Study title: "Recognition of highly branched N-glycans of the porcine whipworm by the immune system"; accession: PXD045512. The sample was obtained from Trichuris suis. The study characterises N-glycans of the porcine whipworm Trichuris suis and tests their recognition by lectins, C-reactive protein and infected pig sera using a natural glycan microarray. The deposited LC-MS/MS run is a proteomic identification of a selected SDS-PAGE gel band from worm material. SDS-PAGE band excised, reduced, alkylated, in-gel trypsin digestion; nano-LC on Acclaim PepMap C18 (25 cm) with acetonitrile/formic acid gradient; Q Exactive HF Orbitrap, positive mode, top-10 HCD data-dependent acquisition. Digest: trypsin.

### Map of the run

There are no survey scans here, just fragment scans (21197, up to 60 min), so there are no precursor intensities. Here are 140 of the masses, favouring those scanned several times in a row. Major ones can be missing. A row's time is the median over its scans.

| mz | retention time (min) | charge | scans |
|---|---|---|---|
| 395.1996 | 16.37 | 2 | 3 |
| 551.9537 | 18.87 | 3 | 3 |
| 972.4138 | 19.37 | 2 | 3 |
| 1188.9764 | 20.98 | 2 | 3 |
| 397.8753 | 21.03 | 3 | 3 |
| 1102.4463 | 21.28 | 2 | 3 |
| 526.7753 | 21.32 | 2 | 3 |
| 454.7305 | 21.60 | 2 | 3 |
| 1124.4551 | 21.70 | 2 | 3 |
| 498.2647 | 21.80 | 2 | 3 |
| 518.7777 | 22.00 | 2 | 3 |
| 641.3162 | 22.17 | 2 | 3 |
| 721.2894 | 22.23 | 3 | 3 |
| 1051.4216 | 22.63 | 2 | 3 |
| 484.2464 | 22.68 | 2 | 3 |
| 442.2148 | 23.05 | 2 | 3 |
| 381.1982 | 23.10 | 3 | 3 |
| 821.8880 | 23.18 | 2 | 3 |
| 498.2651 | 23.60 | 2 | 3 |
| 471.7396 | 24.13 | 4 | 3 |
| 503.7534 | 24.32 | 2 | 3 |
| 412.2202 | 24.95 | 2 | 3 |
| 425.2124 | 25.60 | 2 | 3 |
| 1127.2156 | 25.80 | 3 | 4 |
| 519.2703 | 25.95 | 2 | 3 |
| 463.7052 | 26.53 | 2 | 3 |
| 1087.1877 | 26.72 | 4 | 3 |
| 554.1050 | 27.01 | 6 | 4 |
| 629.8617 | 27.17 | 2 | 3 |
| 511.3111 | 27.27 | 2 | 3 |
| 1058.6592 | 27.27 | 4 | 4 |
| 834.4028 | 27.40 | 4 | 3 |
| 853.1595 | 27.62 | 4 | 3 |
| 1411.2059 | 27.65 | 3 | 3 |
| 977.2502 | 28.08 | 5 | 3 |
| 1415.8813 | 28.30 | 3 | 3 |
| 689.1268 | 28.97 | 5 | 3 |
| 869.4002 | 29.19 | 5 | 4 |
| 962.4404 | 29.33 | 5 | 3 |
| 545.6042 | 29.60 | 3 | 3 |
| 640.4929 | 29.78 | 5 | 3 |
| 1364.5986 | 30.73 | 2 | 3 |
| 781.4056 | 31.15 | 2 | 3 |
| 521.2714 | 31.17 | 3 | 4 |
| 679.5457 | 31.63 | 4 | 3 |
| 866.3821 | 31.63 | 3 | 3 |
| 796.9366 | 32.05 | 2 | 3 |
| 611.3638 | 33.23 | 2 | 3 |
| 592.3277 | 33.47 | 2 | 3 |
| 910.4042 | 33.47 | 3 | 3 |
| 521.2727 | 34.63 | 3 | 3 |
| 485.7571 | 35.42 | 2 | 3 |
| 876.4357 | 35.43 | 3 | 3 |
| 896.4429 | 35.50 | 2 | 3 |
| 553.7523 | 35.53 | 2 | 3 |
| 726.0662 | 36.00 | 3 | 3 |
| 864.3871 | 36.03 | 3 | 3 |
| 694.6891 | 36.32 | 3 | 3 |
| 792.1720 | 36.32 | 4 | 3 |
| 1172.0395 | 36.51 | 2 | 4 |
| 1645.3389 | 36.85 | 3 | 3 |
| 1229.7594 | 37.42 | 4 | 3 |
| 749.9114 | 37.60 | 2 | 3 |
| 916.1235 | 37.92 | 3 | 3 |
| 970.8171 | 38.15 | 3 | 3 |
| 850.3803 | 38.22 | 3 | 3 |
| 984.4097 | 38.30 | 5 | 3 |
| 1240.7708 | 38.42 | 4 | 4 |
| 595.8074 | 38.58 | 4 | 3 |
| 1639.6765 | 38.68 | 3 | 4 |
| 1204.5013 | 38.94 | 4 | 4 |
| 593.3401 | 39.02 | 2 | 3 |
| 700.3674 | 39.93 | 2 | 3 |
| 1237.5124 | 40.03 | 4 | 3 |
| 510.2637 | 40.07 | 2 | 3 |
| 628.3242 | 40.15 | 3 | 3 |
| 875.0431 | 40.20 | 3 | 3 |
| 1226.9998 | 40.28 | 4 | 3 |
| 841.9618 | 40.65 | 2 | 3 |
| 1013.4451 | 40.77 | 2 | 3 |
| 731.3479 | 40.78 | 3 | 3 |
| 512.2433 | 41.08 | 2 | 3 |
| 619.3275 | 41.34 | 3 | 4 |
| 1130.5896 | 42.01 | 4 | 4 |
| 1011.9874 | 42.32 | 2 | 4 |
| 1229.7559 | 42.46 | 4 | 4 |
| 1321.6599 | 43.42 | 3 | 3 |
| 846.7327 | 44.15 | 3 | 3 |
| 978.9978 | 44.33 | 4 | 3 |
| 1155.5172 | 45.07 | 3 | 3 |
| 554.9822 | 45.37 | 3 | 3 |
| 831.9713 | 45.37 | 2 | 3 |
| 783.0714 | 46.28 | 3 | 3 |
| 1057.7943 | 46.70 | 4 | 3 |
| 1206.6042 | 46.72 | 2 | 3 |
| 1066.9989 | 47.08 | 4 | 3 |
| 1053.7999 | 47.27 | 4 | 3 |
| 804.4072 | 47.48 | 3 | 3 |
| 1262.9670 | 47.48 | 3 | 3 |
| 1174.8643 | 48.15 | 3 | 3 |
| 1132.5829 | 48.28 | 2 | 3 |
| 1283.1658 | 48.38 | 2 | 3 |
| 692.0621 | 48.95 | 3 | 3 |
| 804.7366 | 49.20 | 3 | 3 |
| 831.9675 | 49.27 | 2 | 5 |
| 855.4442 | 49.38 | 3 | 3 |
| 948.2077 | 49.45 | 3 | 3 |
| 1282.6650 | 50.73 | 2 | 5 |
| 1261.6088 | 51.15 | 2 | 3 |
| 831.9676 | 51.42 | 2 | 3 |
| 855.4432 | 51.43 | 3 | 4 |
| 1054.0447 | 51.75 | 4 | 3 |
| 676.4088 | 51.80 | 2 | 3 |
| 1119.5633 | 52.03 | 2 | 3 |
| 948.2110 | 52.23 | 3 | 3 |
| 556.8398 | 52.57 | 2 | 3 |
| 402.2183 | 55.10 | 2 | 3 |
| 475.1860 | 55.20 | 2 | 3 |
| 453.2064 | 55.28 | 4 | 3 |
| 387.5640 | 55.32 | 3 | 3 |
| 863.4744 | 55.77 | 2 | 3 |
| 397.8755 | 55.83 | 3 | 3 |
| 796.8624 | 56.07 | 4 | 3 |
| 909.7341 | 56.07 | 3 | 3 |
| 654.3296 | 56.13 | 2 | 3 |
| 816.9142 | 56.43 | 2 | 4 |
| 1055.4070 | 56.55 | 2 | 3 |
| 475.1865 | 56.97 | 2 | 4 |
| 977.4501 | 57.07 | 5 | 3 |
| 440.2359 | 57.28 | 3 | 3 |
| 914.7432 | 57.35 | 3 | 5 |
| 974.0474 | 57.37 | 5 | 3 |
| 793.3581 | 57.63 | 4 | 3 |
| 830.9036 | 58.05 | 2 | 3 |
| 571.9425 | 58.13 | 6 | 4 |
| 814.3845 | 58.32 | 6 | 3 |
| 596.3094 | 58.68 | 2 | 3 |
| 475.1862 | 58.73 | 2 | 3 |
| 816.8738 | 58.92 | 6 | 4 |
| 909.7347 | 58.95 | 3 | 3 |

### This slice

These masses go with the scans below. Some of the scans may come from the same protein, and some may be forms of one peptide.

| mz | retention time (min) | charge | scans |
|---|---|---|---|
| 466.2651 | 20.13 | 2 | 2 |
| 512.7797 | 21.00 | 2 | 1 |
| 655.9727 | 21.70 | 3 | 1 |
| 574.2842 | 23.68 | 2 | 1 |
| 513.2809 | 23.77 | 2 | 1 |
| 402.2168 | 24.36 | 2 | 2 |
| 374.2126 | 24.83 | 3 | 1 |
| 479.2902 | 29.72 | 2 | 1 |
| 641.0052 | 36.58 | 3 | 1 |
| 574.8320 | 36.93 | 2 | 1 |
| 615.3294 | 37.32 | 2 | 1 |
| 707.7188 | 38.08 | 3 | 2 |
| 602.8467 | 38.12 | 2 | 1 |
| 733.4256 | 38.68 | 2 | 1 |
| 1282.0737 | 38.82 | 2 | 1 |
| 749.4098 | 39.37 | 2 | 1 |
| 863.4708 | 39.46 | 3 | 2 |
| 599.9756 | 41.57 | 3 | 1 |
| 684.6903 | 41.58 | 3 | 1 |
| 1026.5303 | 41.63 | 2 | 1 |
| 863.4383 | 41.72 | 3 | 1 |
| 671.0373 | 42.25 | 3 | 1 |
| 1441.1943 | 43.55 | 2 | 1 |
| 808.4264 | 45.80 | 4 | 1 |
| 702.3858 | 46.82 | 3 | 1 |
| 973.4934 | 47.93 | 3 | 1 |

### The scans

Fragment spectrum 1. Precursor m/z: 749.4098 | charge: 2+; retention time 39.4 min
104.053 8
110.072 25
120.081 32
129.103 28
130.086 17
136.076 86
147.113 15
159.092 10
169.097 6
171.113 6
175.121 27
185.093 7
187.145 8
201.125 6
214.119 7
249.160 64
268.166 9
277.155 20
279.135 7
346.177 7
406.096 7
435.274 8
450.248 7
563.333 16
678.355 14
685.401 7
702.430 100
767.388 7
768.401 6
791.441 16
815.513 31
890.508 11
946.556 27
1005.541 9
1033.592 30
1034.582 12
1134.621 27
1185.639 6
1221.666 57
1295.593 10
Interpretation: LYSTSMLPAVFLR
Assignment confidence: 0.99
Identified fragments: 104.053: M immonium, 120.081: F immonium, 136.076: Y immonium, 169.097: int. PA, 171.113: int. AV, 175.121: y1+, 249.160: a2+, 268.166: int. PAV, 277.155: b2+, 346.177: b3-H2O+, 435.274: y3+, 685.401: y6-NH3+, 702.430: y6+, 815.513: y7+, 946.556: y8+, 1033.592: y9+, 1221.666: y11+

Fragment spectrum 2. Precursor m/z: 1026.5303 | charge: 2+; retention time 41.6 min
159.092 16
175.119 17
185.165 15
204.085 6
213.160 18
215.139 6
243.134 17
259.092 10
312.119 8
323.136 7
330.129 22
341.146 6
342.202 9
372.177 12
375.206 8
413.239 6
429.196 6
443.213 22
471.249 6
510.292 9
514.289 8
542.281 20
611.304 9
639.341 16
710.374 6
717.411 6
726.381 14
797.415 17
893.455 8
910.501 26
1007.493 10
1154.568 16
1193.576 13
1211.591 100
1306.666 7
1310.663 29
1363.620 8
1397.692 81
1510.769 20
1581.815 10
Interpretation: VLEEAISVGEDIASSTYLR
Assignment confidence: 0.99
Identified fragments: 175.119: y1+, 185.165: a2+, 213.160: b2+, 215.139: int. LE-CO, 243.134: int. LE, 259.092: int. EE, 312.119: int. EEA-H2O, 330.129: int. EEA, 342.202: b3+, 372.177: int. LEE, 429.196: int. EDIA, 443.213: int. LEEA, 471.249: b4+, 514.289: a5+, 542.281: b5+, 639.341: y5+, 726.381: y6+, 797.415: y7+, 910.501: y8+, 1154.568: y10+, 1193.576: y11-H2O+, 1211.591: y11+, 1310.663: y12+, 1397.692: y13+, 1510.769: y14+, 1581.815: y15+

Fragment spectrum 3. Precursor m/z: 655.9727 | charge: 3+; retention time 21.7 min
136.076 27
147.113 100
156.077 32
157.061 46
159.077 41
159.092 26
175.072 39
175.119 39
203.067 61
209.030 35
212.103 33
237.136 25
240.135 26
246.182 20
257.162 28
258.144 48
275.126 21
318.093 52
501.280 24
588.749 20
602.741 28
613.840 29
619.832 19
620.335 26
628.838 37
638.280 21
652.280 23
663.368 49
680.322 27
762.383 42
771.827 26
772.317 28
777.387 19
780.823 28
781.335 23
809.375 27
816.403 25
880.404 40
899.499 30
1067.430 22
Interpretation: SDDAEQHFHHVSTSIQK
Assignment confidence: 0.90
Identified fragments: 147.113: y1+, 175.072: a2+, 203.067: b2+, 257.162: y2-H2O+, 258.144: y2-NH3+, 318.093: b3+, 602.741: b10++, 652.280: b11++, 663.368: y6+, 780.823: b14-H2O++, 816.403: y14-NH3++, 899.499: y8+, 1067.430: b9+

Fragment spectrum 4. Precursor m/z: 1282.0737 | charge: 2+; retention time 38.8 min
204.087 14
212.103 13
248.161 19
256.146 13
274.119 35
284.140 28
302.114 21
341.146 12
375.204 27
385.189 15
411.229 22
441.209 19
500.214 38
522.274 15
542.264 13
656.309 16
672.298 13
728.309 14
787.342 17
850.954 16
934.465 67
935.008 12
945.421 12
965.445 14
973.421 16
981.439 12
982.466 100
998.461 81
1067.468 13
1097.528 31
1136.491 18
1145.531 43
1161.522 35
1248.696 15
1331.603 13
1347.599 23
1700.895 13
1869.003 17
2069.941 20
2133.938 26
Interpretation: not identified

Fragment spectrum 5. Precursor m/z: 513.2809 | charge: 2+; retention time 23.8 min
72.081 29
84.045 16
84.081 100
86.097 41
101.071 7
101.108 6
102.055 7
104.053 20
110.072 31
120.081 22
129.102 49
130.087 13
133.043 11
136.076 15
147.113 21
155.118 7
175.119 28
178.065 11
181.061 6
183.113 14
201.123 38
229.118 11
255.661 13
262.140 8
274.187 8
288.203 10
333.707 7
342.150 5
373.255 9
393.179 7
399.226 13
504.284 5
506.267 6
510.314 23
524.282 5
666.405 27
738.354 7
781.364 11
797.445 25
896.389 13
Interpretation: EVMGVHVVR
Assignment confidence: 0.95
Identified fragments: 72.081: V immonium, 84.045: E-H2O immonium, 102.055: a1+, 104.053: M immonium, 110.072: H immonium, 175.119: y1+, 201.123: a2+, 229.118: b2+, 255.661: y4++, 274.187: y2+, 333.707: y6++, 342.150: b3-H2O+, 373.255: y3+, 399.226: y7++, 510.314: y4+, 666.405: y6+, 797.445: y7+

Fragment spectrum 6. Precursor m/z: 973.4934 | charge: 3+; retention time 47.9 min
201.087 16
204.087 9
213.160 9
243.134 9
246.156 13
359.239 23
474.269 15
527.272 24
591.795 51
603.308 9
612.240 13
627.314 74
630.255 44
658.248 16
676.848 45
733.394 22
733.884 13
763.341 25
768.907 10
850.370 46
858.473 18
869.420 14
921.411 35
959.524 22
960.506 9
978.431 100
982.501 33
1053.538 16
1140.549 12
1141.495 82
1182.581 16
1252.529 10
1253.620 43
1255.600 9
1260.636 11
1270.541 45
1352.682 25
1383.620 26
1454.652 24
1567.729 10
Interpretation: WINGTMLLVNSDELASDVTGAEALLER with an M+1 precursor
Assignment confidence: 0.40
Other possibilities: WIN(+0.98)GTMLLVNSDELASDVTGAEALLER, 0.10
The extra dalton could be deamidation or an isotope peak.
Identified fragments (best match): 858.473: y8+, 959.524: y9+, 1260.636: y12+

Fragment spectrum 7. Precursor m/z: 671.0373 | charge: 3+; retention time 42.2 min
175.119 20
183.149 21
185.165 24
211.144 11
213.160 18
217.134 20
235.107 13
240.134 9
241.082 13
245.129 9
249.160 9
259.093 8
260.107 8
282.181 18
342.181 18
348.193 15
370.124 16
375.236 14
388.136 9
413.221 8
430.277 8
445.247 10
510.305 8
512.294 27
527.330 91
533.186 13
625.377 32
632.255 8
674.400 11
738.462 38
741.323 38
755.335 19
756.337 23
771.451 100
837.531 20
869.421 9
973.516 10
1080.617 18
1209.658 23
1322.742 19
Interpretation: MPIAYIIENEVILHSLR
Assignment confidence: 0.99
Identified fragments: 175.119: y1+, 282.181: int. PIA, 342.181: b3+, 348.193: int. IAY, 375.236: y3+, 413.221: b4+, 445.247: int. PIAY, 512.294: y4+, 625.377: y5+, 738.462: y6+, 837.531: y7+, 1080.617: y9+, 1209.658: y10+, 1322.742: y11+

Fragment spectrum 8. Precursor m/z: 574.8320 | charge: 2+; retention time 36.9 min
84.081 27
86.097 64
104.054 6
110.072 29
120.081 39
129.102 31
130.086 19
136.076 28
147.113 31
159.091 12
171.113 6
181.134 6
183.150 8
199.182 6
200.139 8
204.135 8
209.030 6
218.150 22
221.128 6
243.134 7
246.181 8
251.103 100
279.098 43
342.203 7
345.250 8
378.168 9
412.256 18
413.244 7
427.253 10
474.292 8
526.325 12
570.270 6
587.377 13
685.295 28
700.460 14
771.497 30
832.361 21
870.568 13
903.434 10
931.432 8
Interpretation: DYVALIEVVK
Assignment confidence: 0.99
Identified fragments: 84.081: K-NH3 immonium, 86.097: L/I immonium, 129.102: y1-H2O+, 130.086: y1-NH3+, 136.076: Y immonium, 147.113: y1+, 171.113: int. VA, 243.134: int. IE, 246.181: y2+, 251.103: a2+, 279.098: b2+, 342.203: int. IEV, 345.250: y3+, 378.168: b3+, 427.253: int. ALIE, 474.292: y4+, 587.377: y5+, 700.460: y6+, 771.497: y7+, 870.568: y8+

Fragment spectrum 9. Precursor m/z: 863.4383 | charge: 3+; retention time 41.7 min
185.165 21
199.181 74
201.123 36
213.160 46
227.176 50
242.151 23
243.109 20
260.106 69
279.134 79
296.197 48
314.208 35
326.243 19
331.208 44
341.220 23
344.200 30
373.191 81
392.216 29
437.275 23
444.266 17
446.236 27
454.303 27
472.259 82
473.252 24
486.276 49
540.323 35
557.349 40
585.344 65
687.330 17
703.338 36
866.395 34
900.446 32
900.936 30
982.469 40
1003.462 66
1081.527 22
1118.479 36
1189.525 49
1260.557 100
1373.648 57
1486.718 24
Interpretation: ILSLTNFANQLIAADHYAADDVGR
Assignment confidence: 0.99
Identified fragments: 199.181: a2+, 201.123: int. LS, 227.176: b2+, 242.151: int. QL, 243.109: int. NQ, 296.197: b3-H2O+, 314.208: b3+, 331.208: y3+, 446.236: y4+, 687.330: y13++, 703.338: y7+, 866.395: y8+, 900.446: y17++, 1003.462: y9+, 1081.527: y20++, 1118.479: y10+, 1189.525: y11+, 1260.557: y12+, 1373.648: y13+, 1486.718: y14+

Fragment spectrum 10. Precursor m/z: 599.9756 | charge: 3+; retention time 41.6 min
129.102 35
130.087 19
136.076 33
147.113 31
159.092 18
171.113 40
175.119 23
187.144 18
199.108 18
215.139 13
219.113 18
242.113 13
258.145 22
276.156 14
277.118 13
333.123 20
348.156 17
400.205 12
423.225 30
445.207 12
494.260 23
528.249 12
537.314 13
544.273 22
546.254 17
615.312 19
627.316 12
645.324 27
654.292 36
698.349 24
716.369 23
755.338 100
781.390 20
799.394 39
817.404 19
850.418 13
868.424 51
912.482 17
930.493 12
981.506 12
Interpretation: TPPSYVATLLTC(+57.02)AFEK
Assignment confidence: 0.98
Identified fragments: 129.102: y1-H2O+, 130.087: y1-NH3+, 136.076: Y immonium, 147.113: y1+, 171.113: a2+, 187.144: int. TL-CO, 199.108: b2+, 215.139: int. TL, 219.113: int. AF, 258.145: y2-H2O+, 276.156: y2+, 277.118: int. FE, 333.123: int. TC(+57.02)A, 348.156: int. PSY, 423.225: y3+, 445.207: int. PPSY, 494.260: y4+, 528.249: b5-H2O+, 544.273: int. PPSYV, 546.254: b5+, 615.312: int. PPSYVA, 627.316: b6-H2O+, 645.324: b6+, 654.292: y5+, 698.349: b7-H2O+, 755.338: y6+, 799.394: b8-H2O+, 817.404: b8+, 850.418: y7-H2O+, 868.424: y7+, 912.482: b9-H2O+, 930.493: b9+, 981.506: y8+

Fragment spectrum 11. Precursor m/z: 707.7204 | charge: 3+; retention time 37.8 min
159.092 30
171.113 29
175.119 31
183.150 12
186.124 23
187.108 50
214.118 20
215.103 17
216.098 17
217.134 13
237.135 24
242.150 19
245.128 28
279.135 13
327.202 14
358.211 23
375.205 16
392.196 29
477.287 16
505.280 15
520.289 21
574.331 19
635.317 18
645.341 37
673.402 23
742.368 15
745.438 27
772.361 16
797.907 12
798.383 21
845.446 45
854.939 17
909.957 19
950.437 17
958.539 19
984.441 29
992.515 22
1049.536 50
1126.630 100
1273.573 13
Interpretation: VHPLAGLGVNLGFGDVQALSR with an M+1 precursor
Assignment confidence: 0.60
Other possibilities: VHPLAGLGVN(+0.98)LGFGDVQALSR, 0.30
The extra dalton could be deamidation or an isotope peak.
Identified fragments (best match): 175.119: y1+, 237.135: b2+, 242.150: int. LAG, 245.128: y2-NH3+, 327.202: int. VNL, 358.211: y3-NH3+, 375.205: int. LGFG, 574.331: y5+, 673.402: y6+, 745.438: b8+, 845.446: y8+, 958.539: b10+, 992.515: y9+, 1049.536: y10+

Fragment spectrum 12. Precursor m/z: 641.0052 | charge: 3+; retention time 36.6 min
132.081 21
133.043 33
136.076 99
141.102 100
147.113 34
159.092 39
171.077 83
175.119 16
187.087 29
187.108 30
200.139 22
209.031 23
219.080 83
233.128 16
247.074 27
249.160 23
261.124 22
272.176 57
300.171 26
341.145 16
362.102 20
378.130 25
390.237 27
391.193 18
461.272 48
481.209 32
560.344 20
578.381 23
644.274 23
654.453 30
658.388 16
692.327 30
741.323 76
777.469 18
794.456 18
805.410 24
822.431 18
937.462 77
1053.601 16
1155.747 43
Interpretation: DMDATAC(+57.02)PYLKPLIALK with an M+1 precursor
Assignment confidence: 0.90
Identified fragments: 133.043: C(cam) immonium, 136.076: Y immonium, 147.113: y1+, 219.080: a2+, 247.074: b2+, 362.102: b3+, 578.381: y10++, 654.453: y6+, 658.388: y11++, 1155.747: y10+

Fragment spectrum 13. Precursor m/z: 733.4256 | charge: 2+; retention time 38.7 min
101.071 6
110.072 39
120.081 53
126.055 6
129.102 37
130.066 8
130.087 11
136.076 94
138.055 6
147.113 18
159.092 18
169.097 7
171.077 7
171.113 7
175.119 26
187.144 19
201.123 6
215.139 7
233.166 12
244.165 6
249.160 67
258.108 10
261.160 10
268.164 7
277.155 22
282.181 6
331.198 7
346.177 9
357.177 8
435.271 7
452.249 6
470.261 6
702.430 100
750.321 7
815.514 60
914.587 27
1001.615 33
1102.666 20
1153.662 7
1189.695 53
Interpretation: LYSTSVLPAVFLR
Assignment confidence: 0.99
Identified fragments: 120.081: F immonium, 136.076: Y immonium, 169.097: int. PA, 171.113: int. AV, 175.119: y1+, 233.166: int. FL-CO, 249.160: a2+, 261.160: int. FL, 268.164: int. PAV, 277.155: b2+, 282.181: int. LPA, 346.177: b3-H2O+, 435.271: y3+, 702.430: y6+, 815.514: y7+, 914.587: y8+, 1001.615: y9+, 1102.666: y10+, 1189.695: y11+

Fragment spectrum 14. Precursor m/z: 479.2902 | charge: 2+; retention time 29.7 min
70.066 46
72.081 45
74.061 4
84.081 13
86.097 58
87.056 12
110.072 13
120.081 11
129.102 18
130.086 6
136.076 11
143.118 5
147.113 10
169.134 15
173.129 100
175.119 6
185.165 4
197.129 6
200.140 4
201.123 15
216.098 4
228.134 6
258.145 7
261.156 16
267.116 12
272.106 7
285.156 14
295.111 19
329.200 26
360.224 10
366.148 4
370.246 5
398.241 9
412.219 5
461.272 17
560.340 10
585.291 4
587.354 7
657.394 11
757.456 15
Interpretation: SLGLNLVNK
Assignment confidence: 0.99
Identified fragments: 72.081: V immonium, 84.081: K-NH3 immonium, 86.097: L/I immonium, 87.056: N immonium, 129.102: y1-H2O+, 130.086: y1-NH3+, 147.113: y1+, 173.129: a2+, 200.140: int. LN-CO, 201.123: b2+, 228.134: int. LN, 258.145: b3+, 261.156: y2+, 285.156: int. GLN, 360.224: y3+, 398.241: int. LGLN, 587.354: y5+, 757.456: y7+

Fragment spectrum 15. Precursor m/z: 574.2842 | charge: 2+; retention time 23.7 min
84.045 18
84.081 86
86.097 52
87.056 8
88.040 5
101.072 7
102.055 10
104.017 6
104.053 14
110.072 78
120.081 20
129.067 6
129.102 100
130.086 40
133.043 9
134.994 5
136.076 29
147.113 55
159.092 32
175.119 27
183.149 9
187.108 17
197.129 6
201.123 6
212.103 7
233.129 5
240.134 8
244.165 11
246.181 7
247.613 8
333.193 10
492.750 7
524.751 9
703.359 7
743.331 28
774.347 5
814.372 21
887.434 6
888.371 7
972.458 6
Interpretation: RDELNDAWK with an M+1 precursor
Assignment confidence: 0.65
Identified fragments: 84.045: E-H2O immonium, 84.081: K-NH3 immonium, 86.097: L/I immonium, 87.056: N immonium, 88.040: D immonium, 102.055: E immonium, 129.102: y1-H2O+, 130.086: y1-NH3+, 147.113: y1+, 159.092: W immonium, 333.193: y2+, 743.331: b6+, 814.372: b7+, 972.458: y8-H2O+

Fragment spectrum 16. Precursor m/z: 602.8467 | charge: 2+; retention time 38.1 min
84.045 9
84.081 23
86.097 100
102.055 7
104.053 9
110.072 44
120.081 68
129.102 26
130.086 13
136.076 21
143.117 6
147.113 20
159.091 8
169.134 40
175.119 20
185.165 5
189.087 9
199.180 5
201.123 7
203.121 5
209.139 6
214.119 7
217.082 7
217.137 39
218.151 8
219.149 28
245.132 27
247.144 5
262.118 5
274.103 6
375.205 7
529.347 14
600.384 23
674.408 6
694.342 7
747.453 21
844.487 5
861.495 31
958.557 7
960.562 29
Interpretation: LMVNFAALVAR
Assignment confidence: 0.99
Identified fragments: 86.097: L/I immonium, 104.053: M immonium, 120.081: F immonium, 175.119: y1+, 214.119: int. VN, 217.137: a2+, 245.132: b2+, 262.118: int. NF, 529.347: y5+, 600.384: y6+, 747.453: y7+, 861.495: y8+, 960.562: y9+

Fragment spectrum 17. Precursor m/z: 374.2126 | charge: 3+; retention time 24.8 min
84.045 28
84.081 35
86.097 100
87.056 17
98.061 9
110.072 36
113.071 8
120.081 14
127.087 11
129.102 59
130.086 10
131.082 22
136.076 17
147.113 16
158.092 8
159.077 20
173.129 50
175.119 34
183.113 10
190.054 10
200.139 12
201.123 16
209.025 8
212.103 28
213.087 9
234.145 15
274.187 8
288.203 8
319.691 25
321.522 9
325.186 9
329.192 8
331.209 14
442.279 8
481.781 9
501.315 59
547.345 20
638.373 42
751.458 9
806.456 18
Interpretation: TGPNLHGIVGR
Assignment confidence: 0.99
Identified fragments: 86.097: L/I immonium, 87.056: N immonium, 110.072: H immonium, 131.082: a2+, 158.092: y1-NH3+, 159.077: b2+, 175.119: y1+, 212.103: int. PN, 319.691: y6++, 321.522: y9+++, 325.186: int. PNL, 331.209: y3+, 481.781: y9++, 501.315: y5+, 638.373: y6+, 751.458: y7+

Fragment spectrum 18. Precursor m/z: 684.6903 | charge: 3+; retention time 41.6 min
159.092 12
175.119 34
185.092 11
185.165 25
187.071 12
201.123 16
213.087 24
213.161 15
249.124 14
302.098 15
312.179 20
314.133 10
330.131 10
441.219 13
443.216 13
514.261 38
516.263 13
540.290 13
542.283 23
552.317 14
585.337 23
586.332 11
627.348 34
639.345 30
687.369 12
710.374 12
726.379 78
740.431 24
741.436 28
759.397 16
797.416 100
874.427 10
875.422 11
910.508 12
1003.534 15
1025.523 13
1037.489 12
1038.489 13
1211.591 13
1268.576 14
Same neutral mass as scan 2, in a different charge state and at about the same time. Recurring here: scan 2's b2+, b5+, y1+, y5+, y6+, y7+, y8+ and y11+.
Interpretation: VLEEAISVGEDIASSTYLR
Assignment confidence: 0.99
Identified fragments: 175.119: y1+, 185.165: a2+, 187.071: int. GE, 201.123: int. IS, 213.161: b2+, 302.098: int. GED, 330.131: int. EEA, 443.216: int. LEEA, 542.283: b5+, 552.317: y4+, 639.345: y5+, 726.379: y6+, 797.416: y7+, 910.508: y8+, 1025.523: y9+, 1211.591: y11+

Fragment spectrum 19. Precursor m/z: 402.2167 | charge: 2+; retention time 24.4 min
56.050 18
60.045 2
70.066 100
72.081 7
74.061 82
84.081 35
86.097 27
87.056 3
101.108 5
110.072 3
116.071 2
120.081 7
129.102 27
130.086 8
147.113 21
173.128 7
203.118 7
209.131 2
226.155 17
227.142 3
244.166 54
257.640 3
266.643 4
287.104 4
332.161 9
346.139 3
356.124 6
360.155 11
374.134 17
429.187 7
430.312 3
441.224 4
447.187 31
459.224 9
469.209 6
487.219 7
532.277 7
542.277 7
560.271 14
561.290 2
Interpretation: STNGSLPK
Assignment confidence: 0.70
Identified fragments: 60.045: a1+, 70.066: P immonium, 74.061: T immonium, 84.081: K-NH3 immonium, 86.097: L/I immonium, 87.056: N immonium, 101.108: K immonium, 129.102: y1-H2O+, 130.086: y1-NH3+, 147.113: y1+, 226.155: y2-H2O+, 227.142: y2-NH3+, 244.166: y2+, 332.161: a4+, 360.155: b4+, 447.187: b5+, 532.277: a6+, 560.271: b6+

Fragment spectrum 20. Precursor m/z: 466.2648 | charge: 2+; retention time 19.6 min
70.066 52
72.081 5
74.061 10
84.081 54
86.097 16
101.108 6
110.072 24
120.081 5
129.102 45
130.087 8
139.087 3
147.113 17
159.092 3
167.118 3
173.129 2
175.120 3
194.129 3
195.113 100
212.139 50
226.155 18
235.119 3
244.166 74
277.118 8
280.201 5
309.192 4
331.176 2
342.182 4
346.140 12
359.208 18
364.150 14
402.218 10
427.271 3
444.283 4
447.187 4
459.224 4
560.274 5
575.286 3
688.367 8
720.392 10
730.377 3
Interpretation: KSTNGSLPK
Assignment confidence: 0.99
Identified fragments: 70.066: P immonium, 74.061: T immonium, 84.081: K-NH3 immonium, 86.097: L/I immonium, 101.108: a1+, 129.102: y1-H2O+, 130.087: y1-NH3+, 147.113: y1+, 226.155: y2-H2O+, 244.166: y2+, 402.218: y8++, 444.283: y4+, 575.286: b6+, 688.367: b7+

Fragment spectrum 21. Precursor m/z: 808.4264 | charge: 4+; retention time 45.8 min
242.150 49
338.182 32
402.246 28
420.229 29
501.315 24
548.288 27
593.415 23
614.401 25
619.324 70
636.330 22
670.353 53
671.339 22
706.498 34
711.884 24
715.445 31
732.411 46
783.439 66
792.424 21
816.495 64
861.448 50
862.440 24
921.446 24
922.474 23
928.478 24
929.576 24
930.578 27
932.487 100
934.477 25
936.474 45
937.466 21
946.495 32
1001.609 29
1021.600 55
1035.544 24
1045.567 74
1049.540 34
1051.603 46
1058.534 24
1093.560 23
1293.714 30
Interpretation: IQQGTAAIYVANENNDLKEIIAELAQMAAK
Assignment confidence: 0.90
Identified fragments: 242.150: b2+, 420.229: y4+, 548.288: y5+, 619.324: y6+, 670.353: b7+, 732.411: y7+, 783.439: b8+, 861.448: y8+, 928.478: b9-H2O+, 932.487: y9+, 946.495: b9+, 1045.567: b10+, 1049.540: y19-NH3++, 1093.560: b20++

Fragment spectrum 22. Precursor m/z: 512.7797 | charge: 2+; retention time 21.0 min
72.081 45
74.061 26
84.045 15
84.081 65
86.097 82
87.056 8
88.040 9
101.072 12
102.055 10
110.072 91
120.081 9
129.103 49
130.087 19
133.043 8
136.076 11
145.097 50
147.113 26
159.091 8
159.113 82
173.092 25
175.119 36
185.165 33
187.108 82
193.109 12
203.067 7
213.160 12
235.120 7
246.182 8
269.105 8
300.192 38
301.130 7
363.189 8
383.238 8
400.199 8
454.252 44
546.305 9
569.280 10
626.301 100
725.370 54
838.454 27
Interpretation: SVLVGDAAHR
Assignment confidence: 0.99
Identified fragments: 72.081: V immonium, 86.097: L/I immonium, 88.040: D immonium, 110.072: H immonium, 159.113: a2+, 175.119: y1+, 185.165: int. VL-CO, 187.108: b2+, 213.160: int. VL, 300.192: b3+, 363.189: y7++, 454.252: y4+, 569.280: y5+, 626.301: y6+, 725.370: y7+, 838.454: y8+

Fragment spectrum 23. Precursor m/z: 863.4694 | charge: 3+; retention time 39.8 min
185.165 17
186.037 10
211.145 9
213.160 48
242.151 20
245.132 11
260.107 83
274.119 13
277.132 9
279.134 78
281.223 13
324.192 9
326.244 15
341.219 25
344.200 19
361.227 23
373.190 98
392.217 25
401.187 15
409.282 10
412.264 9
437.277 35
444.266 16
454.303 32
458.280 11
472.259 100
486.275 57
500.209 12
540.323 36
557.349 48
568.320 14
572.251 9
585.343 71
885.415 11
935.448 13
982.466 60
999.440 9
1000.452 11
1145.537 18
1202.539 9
Interpretation: PTLVC(+57.02)EGQPLRTEHVIVVMPRR with an M+1 precursor
Assignment confidence: 0.45
Identified fragments: 885.415: b8+, 982.466: b9+

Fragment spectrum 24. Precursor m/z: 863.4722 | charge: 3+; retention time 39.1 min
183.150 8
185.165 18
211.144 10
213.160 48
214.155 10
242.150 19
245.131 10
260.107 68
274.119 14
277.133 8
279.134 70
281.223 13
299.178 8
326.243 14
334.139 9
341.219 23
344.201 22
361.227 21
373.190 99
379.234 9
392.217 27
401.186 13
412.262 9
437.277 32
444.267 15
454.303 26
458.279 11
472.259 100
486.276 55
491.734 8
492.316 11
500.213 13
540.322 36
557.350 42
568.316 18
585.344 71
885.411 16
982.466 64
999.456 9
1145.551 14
Interpretation: PTLVC(+57.02)EGQPLRTEHVIVVMPRR with an M+1 precursor
Assignment confidence: 0.60
Identified fragments: 379.234: y6++, 885.411: b8+, 982.466: b9+

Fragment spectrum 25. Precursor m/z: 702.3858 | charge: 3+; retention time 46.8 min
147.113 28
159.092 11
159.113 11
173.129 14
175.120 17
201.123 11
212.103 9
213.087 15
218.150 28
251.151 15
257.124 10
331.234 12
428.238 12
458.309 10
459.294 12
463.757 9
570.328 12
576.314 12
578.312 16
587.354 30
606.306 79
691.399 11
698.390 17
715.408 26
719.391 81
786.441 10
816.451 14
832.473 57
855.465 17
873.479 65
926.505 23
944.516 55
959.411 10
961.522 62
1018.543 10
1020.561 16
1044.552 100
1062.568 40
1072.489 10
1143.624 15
Interpretation: (-17.03)-QMLIHLLETVAGTQQQLAK
Assignment confidence: 0.99
Identified fragments: 147.113: y1+, 201.123: y2-NH3+, 218.150: y2+, 251.151: int. IH, 257.124: int. QQ, 331.234: y3+, 428.238: y8-H2O++, 459.294: y4+, 463.757: y9-H2O++, 570.328: y5-NH3+, 578.312: a5+, 587.354: y5+, 606.306: b5+, 691.399: a6+, 698.390: y6-NH3+, 715.408: y6+, 719.391: b6+, 816.451: y7+, 832.473: b7+, 855.465: y8-H2O+, 873.479: y8+, 926.505: y9-H2O+, 944.516: y9+, 961.522: b8+, 1044.552: b9-H2O+, 1062.568: b9+, 1143.624: b10-H2O+

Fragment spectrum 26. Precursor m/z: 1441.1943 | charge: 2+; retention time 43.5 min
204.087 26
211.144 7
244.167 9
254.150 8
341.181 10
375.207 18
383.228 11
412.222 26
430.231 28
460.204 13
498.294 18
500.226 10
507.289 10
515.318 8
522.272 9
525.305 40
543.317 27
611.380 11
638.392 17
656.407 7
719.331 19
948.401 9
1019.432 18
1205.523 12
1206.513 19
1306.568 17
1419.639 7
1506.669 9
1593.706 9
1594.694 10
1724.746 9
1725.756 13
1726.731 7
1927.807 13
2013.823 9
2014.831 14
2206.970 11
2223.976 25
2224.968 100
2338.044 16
Interpretation: SGTLALLPLSSDMSSLTWANDEQTADR with an M+2 precursor
Assignment confidence: 0.99
Identified fragments: 211.144: int. LP, 341.181: b4-H2O+, 412.222: b5-H2O+, 430.231: b5+, 515.318: a6+, 525.305: b6-H2O+, 543.317: b6+, 638.392: b7-H2O+, 656.407: b7+, 719.331: y6+, 948.401: y8+, 1019.432: y9+, 1205.523: y10+, 1306.568: y11+, 1419.639: y12+, 1506.669: y13+, 1593.706: y14+, 1724.746: y15+, 1725.756: y15+ iso1, 2013.823: y18+, 2014.831: y18+ iso1, 2206.970: y20-NH3+, 2223.976: y20+, 2224.968: y20+ iso1

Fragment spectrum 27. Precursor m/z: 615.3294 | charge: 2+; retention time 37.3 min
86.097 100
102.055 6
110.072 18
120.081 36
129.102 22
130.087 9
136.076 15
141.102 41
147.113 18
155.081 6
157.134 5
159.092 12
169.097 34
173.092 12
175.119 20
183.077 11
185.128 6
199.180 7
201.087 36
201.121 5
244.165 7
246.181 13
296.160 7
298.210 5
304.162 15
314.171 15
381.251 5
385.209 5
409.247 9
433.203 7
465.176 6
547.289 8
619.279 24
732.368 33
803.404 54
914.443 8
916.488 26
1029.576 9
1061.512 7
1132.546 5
Interpretation: EALLALWEER
Assignment confidence: 0.99
Identified fragments: 86.097: L/I immonium, 102.055: a1+, 157.134: int. AL-CO, 159.092: W immonium, 173.092: a2+, 175.119: y1+, 183.077: b2-H2O+, 185.128: int. AL, 201.087: b2+, 296.160: b3-H2O+, 298.210: int. ALL, 304.162: y2+, 314.171: b3+, 409.247: b4-H2O+, 433.203: y3+, 619.279: y4+, 732.368: y5+, 803.404: y6+, 916.488: y7+, 1029.576: y8+

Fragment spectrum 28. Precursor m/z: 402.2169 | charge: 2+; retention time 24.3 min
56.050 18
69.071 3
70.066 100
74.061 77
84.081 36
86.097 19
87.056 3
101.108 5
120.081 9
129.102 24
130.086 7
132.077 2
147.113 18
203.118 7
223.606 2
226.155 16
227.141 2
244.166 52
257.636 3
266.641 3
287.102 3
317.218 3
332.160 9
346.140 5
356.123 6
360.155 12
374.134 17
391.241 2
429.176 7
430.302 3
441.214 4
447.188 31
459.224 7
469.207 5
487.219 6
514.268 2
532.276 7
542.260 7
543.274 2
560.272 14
Compared with scan 20, this peptide measures about 128.10 Da lighter. Shared peaks include that scan's y1+ and y2+. Moved by the same mass: that scan's b6+ to 447.188 (b5+ here), b7+ to 560.272 (b6+ here).
Interpretation: STNGSLPK
Assignment confidence: 0.95
Identified fragments: 70.066: P immonium, 74.061: T immonium, 84.081: K-NH3 immonium, 86.097: L/I immonium, 87.056: N immonium, 101.108: K immonium, 129.102: y1-H2O+, 130.086: y1-NH3+, 147.113: y1+, 226.155: y2-H2O+, 227.141: y2-NH3+, 244.166: y2+, 332.160: a4+, 360.155: b4+, 429.176: b5-H2O+, 447.188: b5+, 532.276: a6+, 542.260: b6-H2O+, 560.272: b6+

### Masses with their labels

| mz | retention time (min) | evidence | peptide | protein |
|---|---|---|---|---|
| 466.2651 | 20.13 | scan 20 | KSTNGSLPK | Homeobox protein unc-4 (A0A085MZZ9) |
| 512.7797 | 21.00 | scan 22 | SVLVGDAAHR | Ubiquinone biosynthesis monooxygenase COQ6, mitochondrial (A0A085M036) |
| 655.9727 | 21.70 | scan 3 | SDDAEQHFHHVSTSIQK | PX domain-containing protein (A0A085M7H4) |
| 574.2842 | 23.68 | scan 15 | RDELNDAWK with an M+1 precursor (uncertain) | SH3 domain-containing protein (A0A085LV24), if the peptide is right |
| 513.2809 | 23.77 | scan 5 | EVMGVHVVR | Ubiquinone biosynthesis monooxygenase COQ6, mitochondrial (A0A085M036) |
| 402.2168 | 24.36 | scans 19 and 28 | STNGSLPK | Homeobox protein unc-4 (A0A085MZZ9) |
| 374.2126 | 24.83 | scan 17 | TGPNLHGIVGR | Large ribosomal subunit protein eL20 (A0A085M3A5) |
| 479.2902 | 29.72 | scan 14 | SLGLNLVNK | Ubiquinone biosynthesis monooxygenase COQ6, mitochondrial (A0A085M036) |
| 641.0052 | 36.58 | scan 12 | DMDATAC(+57.02)PYLKPLIALK with an M+1 precursor | SCP domain-containing protein (A0A085N8J0) |
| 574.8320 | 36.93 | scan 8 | DYVALIEVVK | PX domain-containing protein (A0A085M7H4) |
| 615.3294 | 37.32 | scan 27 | EALLALWEER | SH3 domain-containing protein (A0A085LV24) |
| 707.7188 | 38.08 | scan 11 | VHPLAGLGVNLGFGDVQALSR with an M+1 precursor (uncertain) | Ubiquinone biosynthesis monooxygenase COQ6, mitochondrial (A0A085M036) |
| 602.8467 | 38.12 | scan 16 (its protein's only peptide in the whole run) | LMVNFAALVAR | Uncharacterized protein (A0A085MKH8) (rests on one peptide) |
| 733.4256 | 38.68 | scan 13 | LYSTSVLPAVFLR | a variant or close relative of Ubiquinone biosynthesis monooxygenase COQ6, mitochondrial (A0A085M036) |
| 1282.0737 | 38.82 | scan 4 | unknown | - |
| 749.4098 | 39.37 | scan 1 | LYSTSMLPAVFLR | Ubiquinone biosynthesis monooxygenase COQ6, mitochondrial (A0A085M036) |
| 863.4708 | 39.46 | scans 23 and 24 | PTLVC(+57.02)EGQPLRTEHVIVVMPRR with an M+1 precursor (uncertain) | PX domain-containing protein (A0A085M7H4), if the peptide is right |
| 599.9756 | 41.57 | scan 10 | TPPSYVATLLTC(+57.02)AFEK | SCP domain-containing protein (A0A085N8J0) |
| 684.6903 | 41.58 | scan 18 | VLEEAISVGEDIASSTYLR | Ubiquinone biosynthesis monooxygenase COQ6, mitochondrial (A0A085M036) |
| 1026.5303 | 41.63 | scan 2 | VLEEAISVGEDIASSTYLR | Ubiquinone biosynthesis monooxygenase COQ6, mitochondrial (A0A085M036) |
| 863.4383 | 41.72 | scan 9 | ILSLTNFANQLIAADHYAADDVGR | SH3 domain-containing protein (A0A085LV24) |
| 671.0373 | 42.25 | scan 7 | MPIAYIIENEVILHSLR | Ubiquinone biosynthesis monooxygenase COQ6, mitochondrial (A0A085M036) |
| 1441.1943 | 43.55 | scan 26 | SGTLALLPLSSDMSSLTWANDEQTADR with an M+2 precursor | Ubiquinone biosynthesis monooxygenase COQ6, mitochondrial (A0A085M036) |
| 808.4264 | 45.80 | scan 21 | IQQGTAAIYVANENNDLKEIIAELAQMAAK | SCP domain-containing protein (A0A085N8J0) |
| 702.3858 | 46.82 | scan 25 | (-17.03)-QMLIHLLETVAGTQQQLAK | PX domain-containing protein (A0A085M7H4) |
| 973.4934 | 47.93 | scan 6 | WINGTMLLVNSDELASDVTGAEALLER with an M+1 precursor (only a guess) | SH3 domain-containing protein (A0A085LV24), if the peptide is right |

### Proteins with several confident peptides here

- Scans 1, 2, 5, 7, 11, 13, 14, 18, 22 and 26: 9 peptides of Ubiquinone biosynthesis monooxygenase COQ6, mitochondrial (M513_08531, A0A085M036) or of its close relatives.
- Scans 3, 8 and 25: 3 peptides of PX domain-containing protein (M513_05880, A0A085M7H4). These scans cover residues 478-487, 540-556 and 571-589 of its 602 residues. Scans 23 and 24 may belong here too.
- Scans 9 and 27: 2 peptides of SH3 domain-containing protein (M513_10304, A0A085LV24). These scans cover residues 342-351 and 1334-1357 of its 1563 residues. Scans 6 and 15 may belong here too.
- Scans 10, 12 and 21: 3 peptides of SCP domain-containing protein (M514_04729, A0A085N8J0). These scans cover residues 82-111, 150-165 and 258-274 of its 366 residues.
- Scans 20 and 28: 2 peptides of Homeobox protein unc-4 (M514_05193, A0A085MZZ9). These scans cover residues 89-97 of its 295 residues. Scan 19 may belong here too.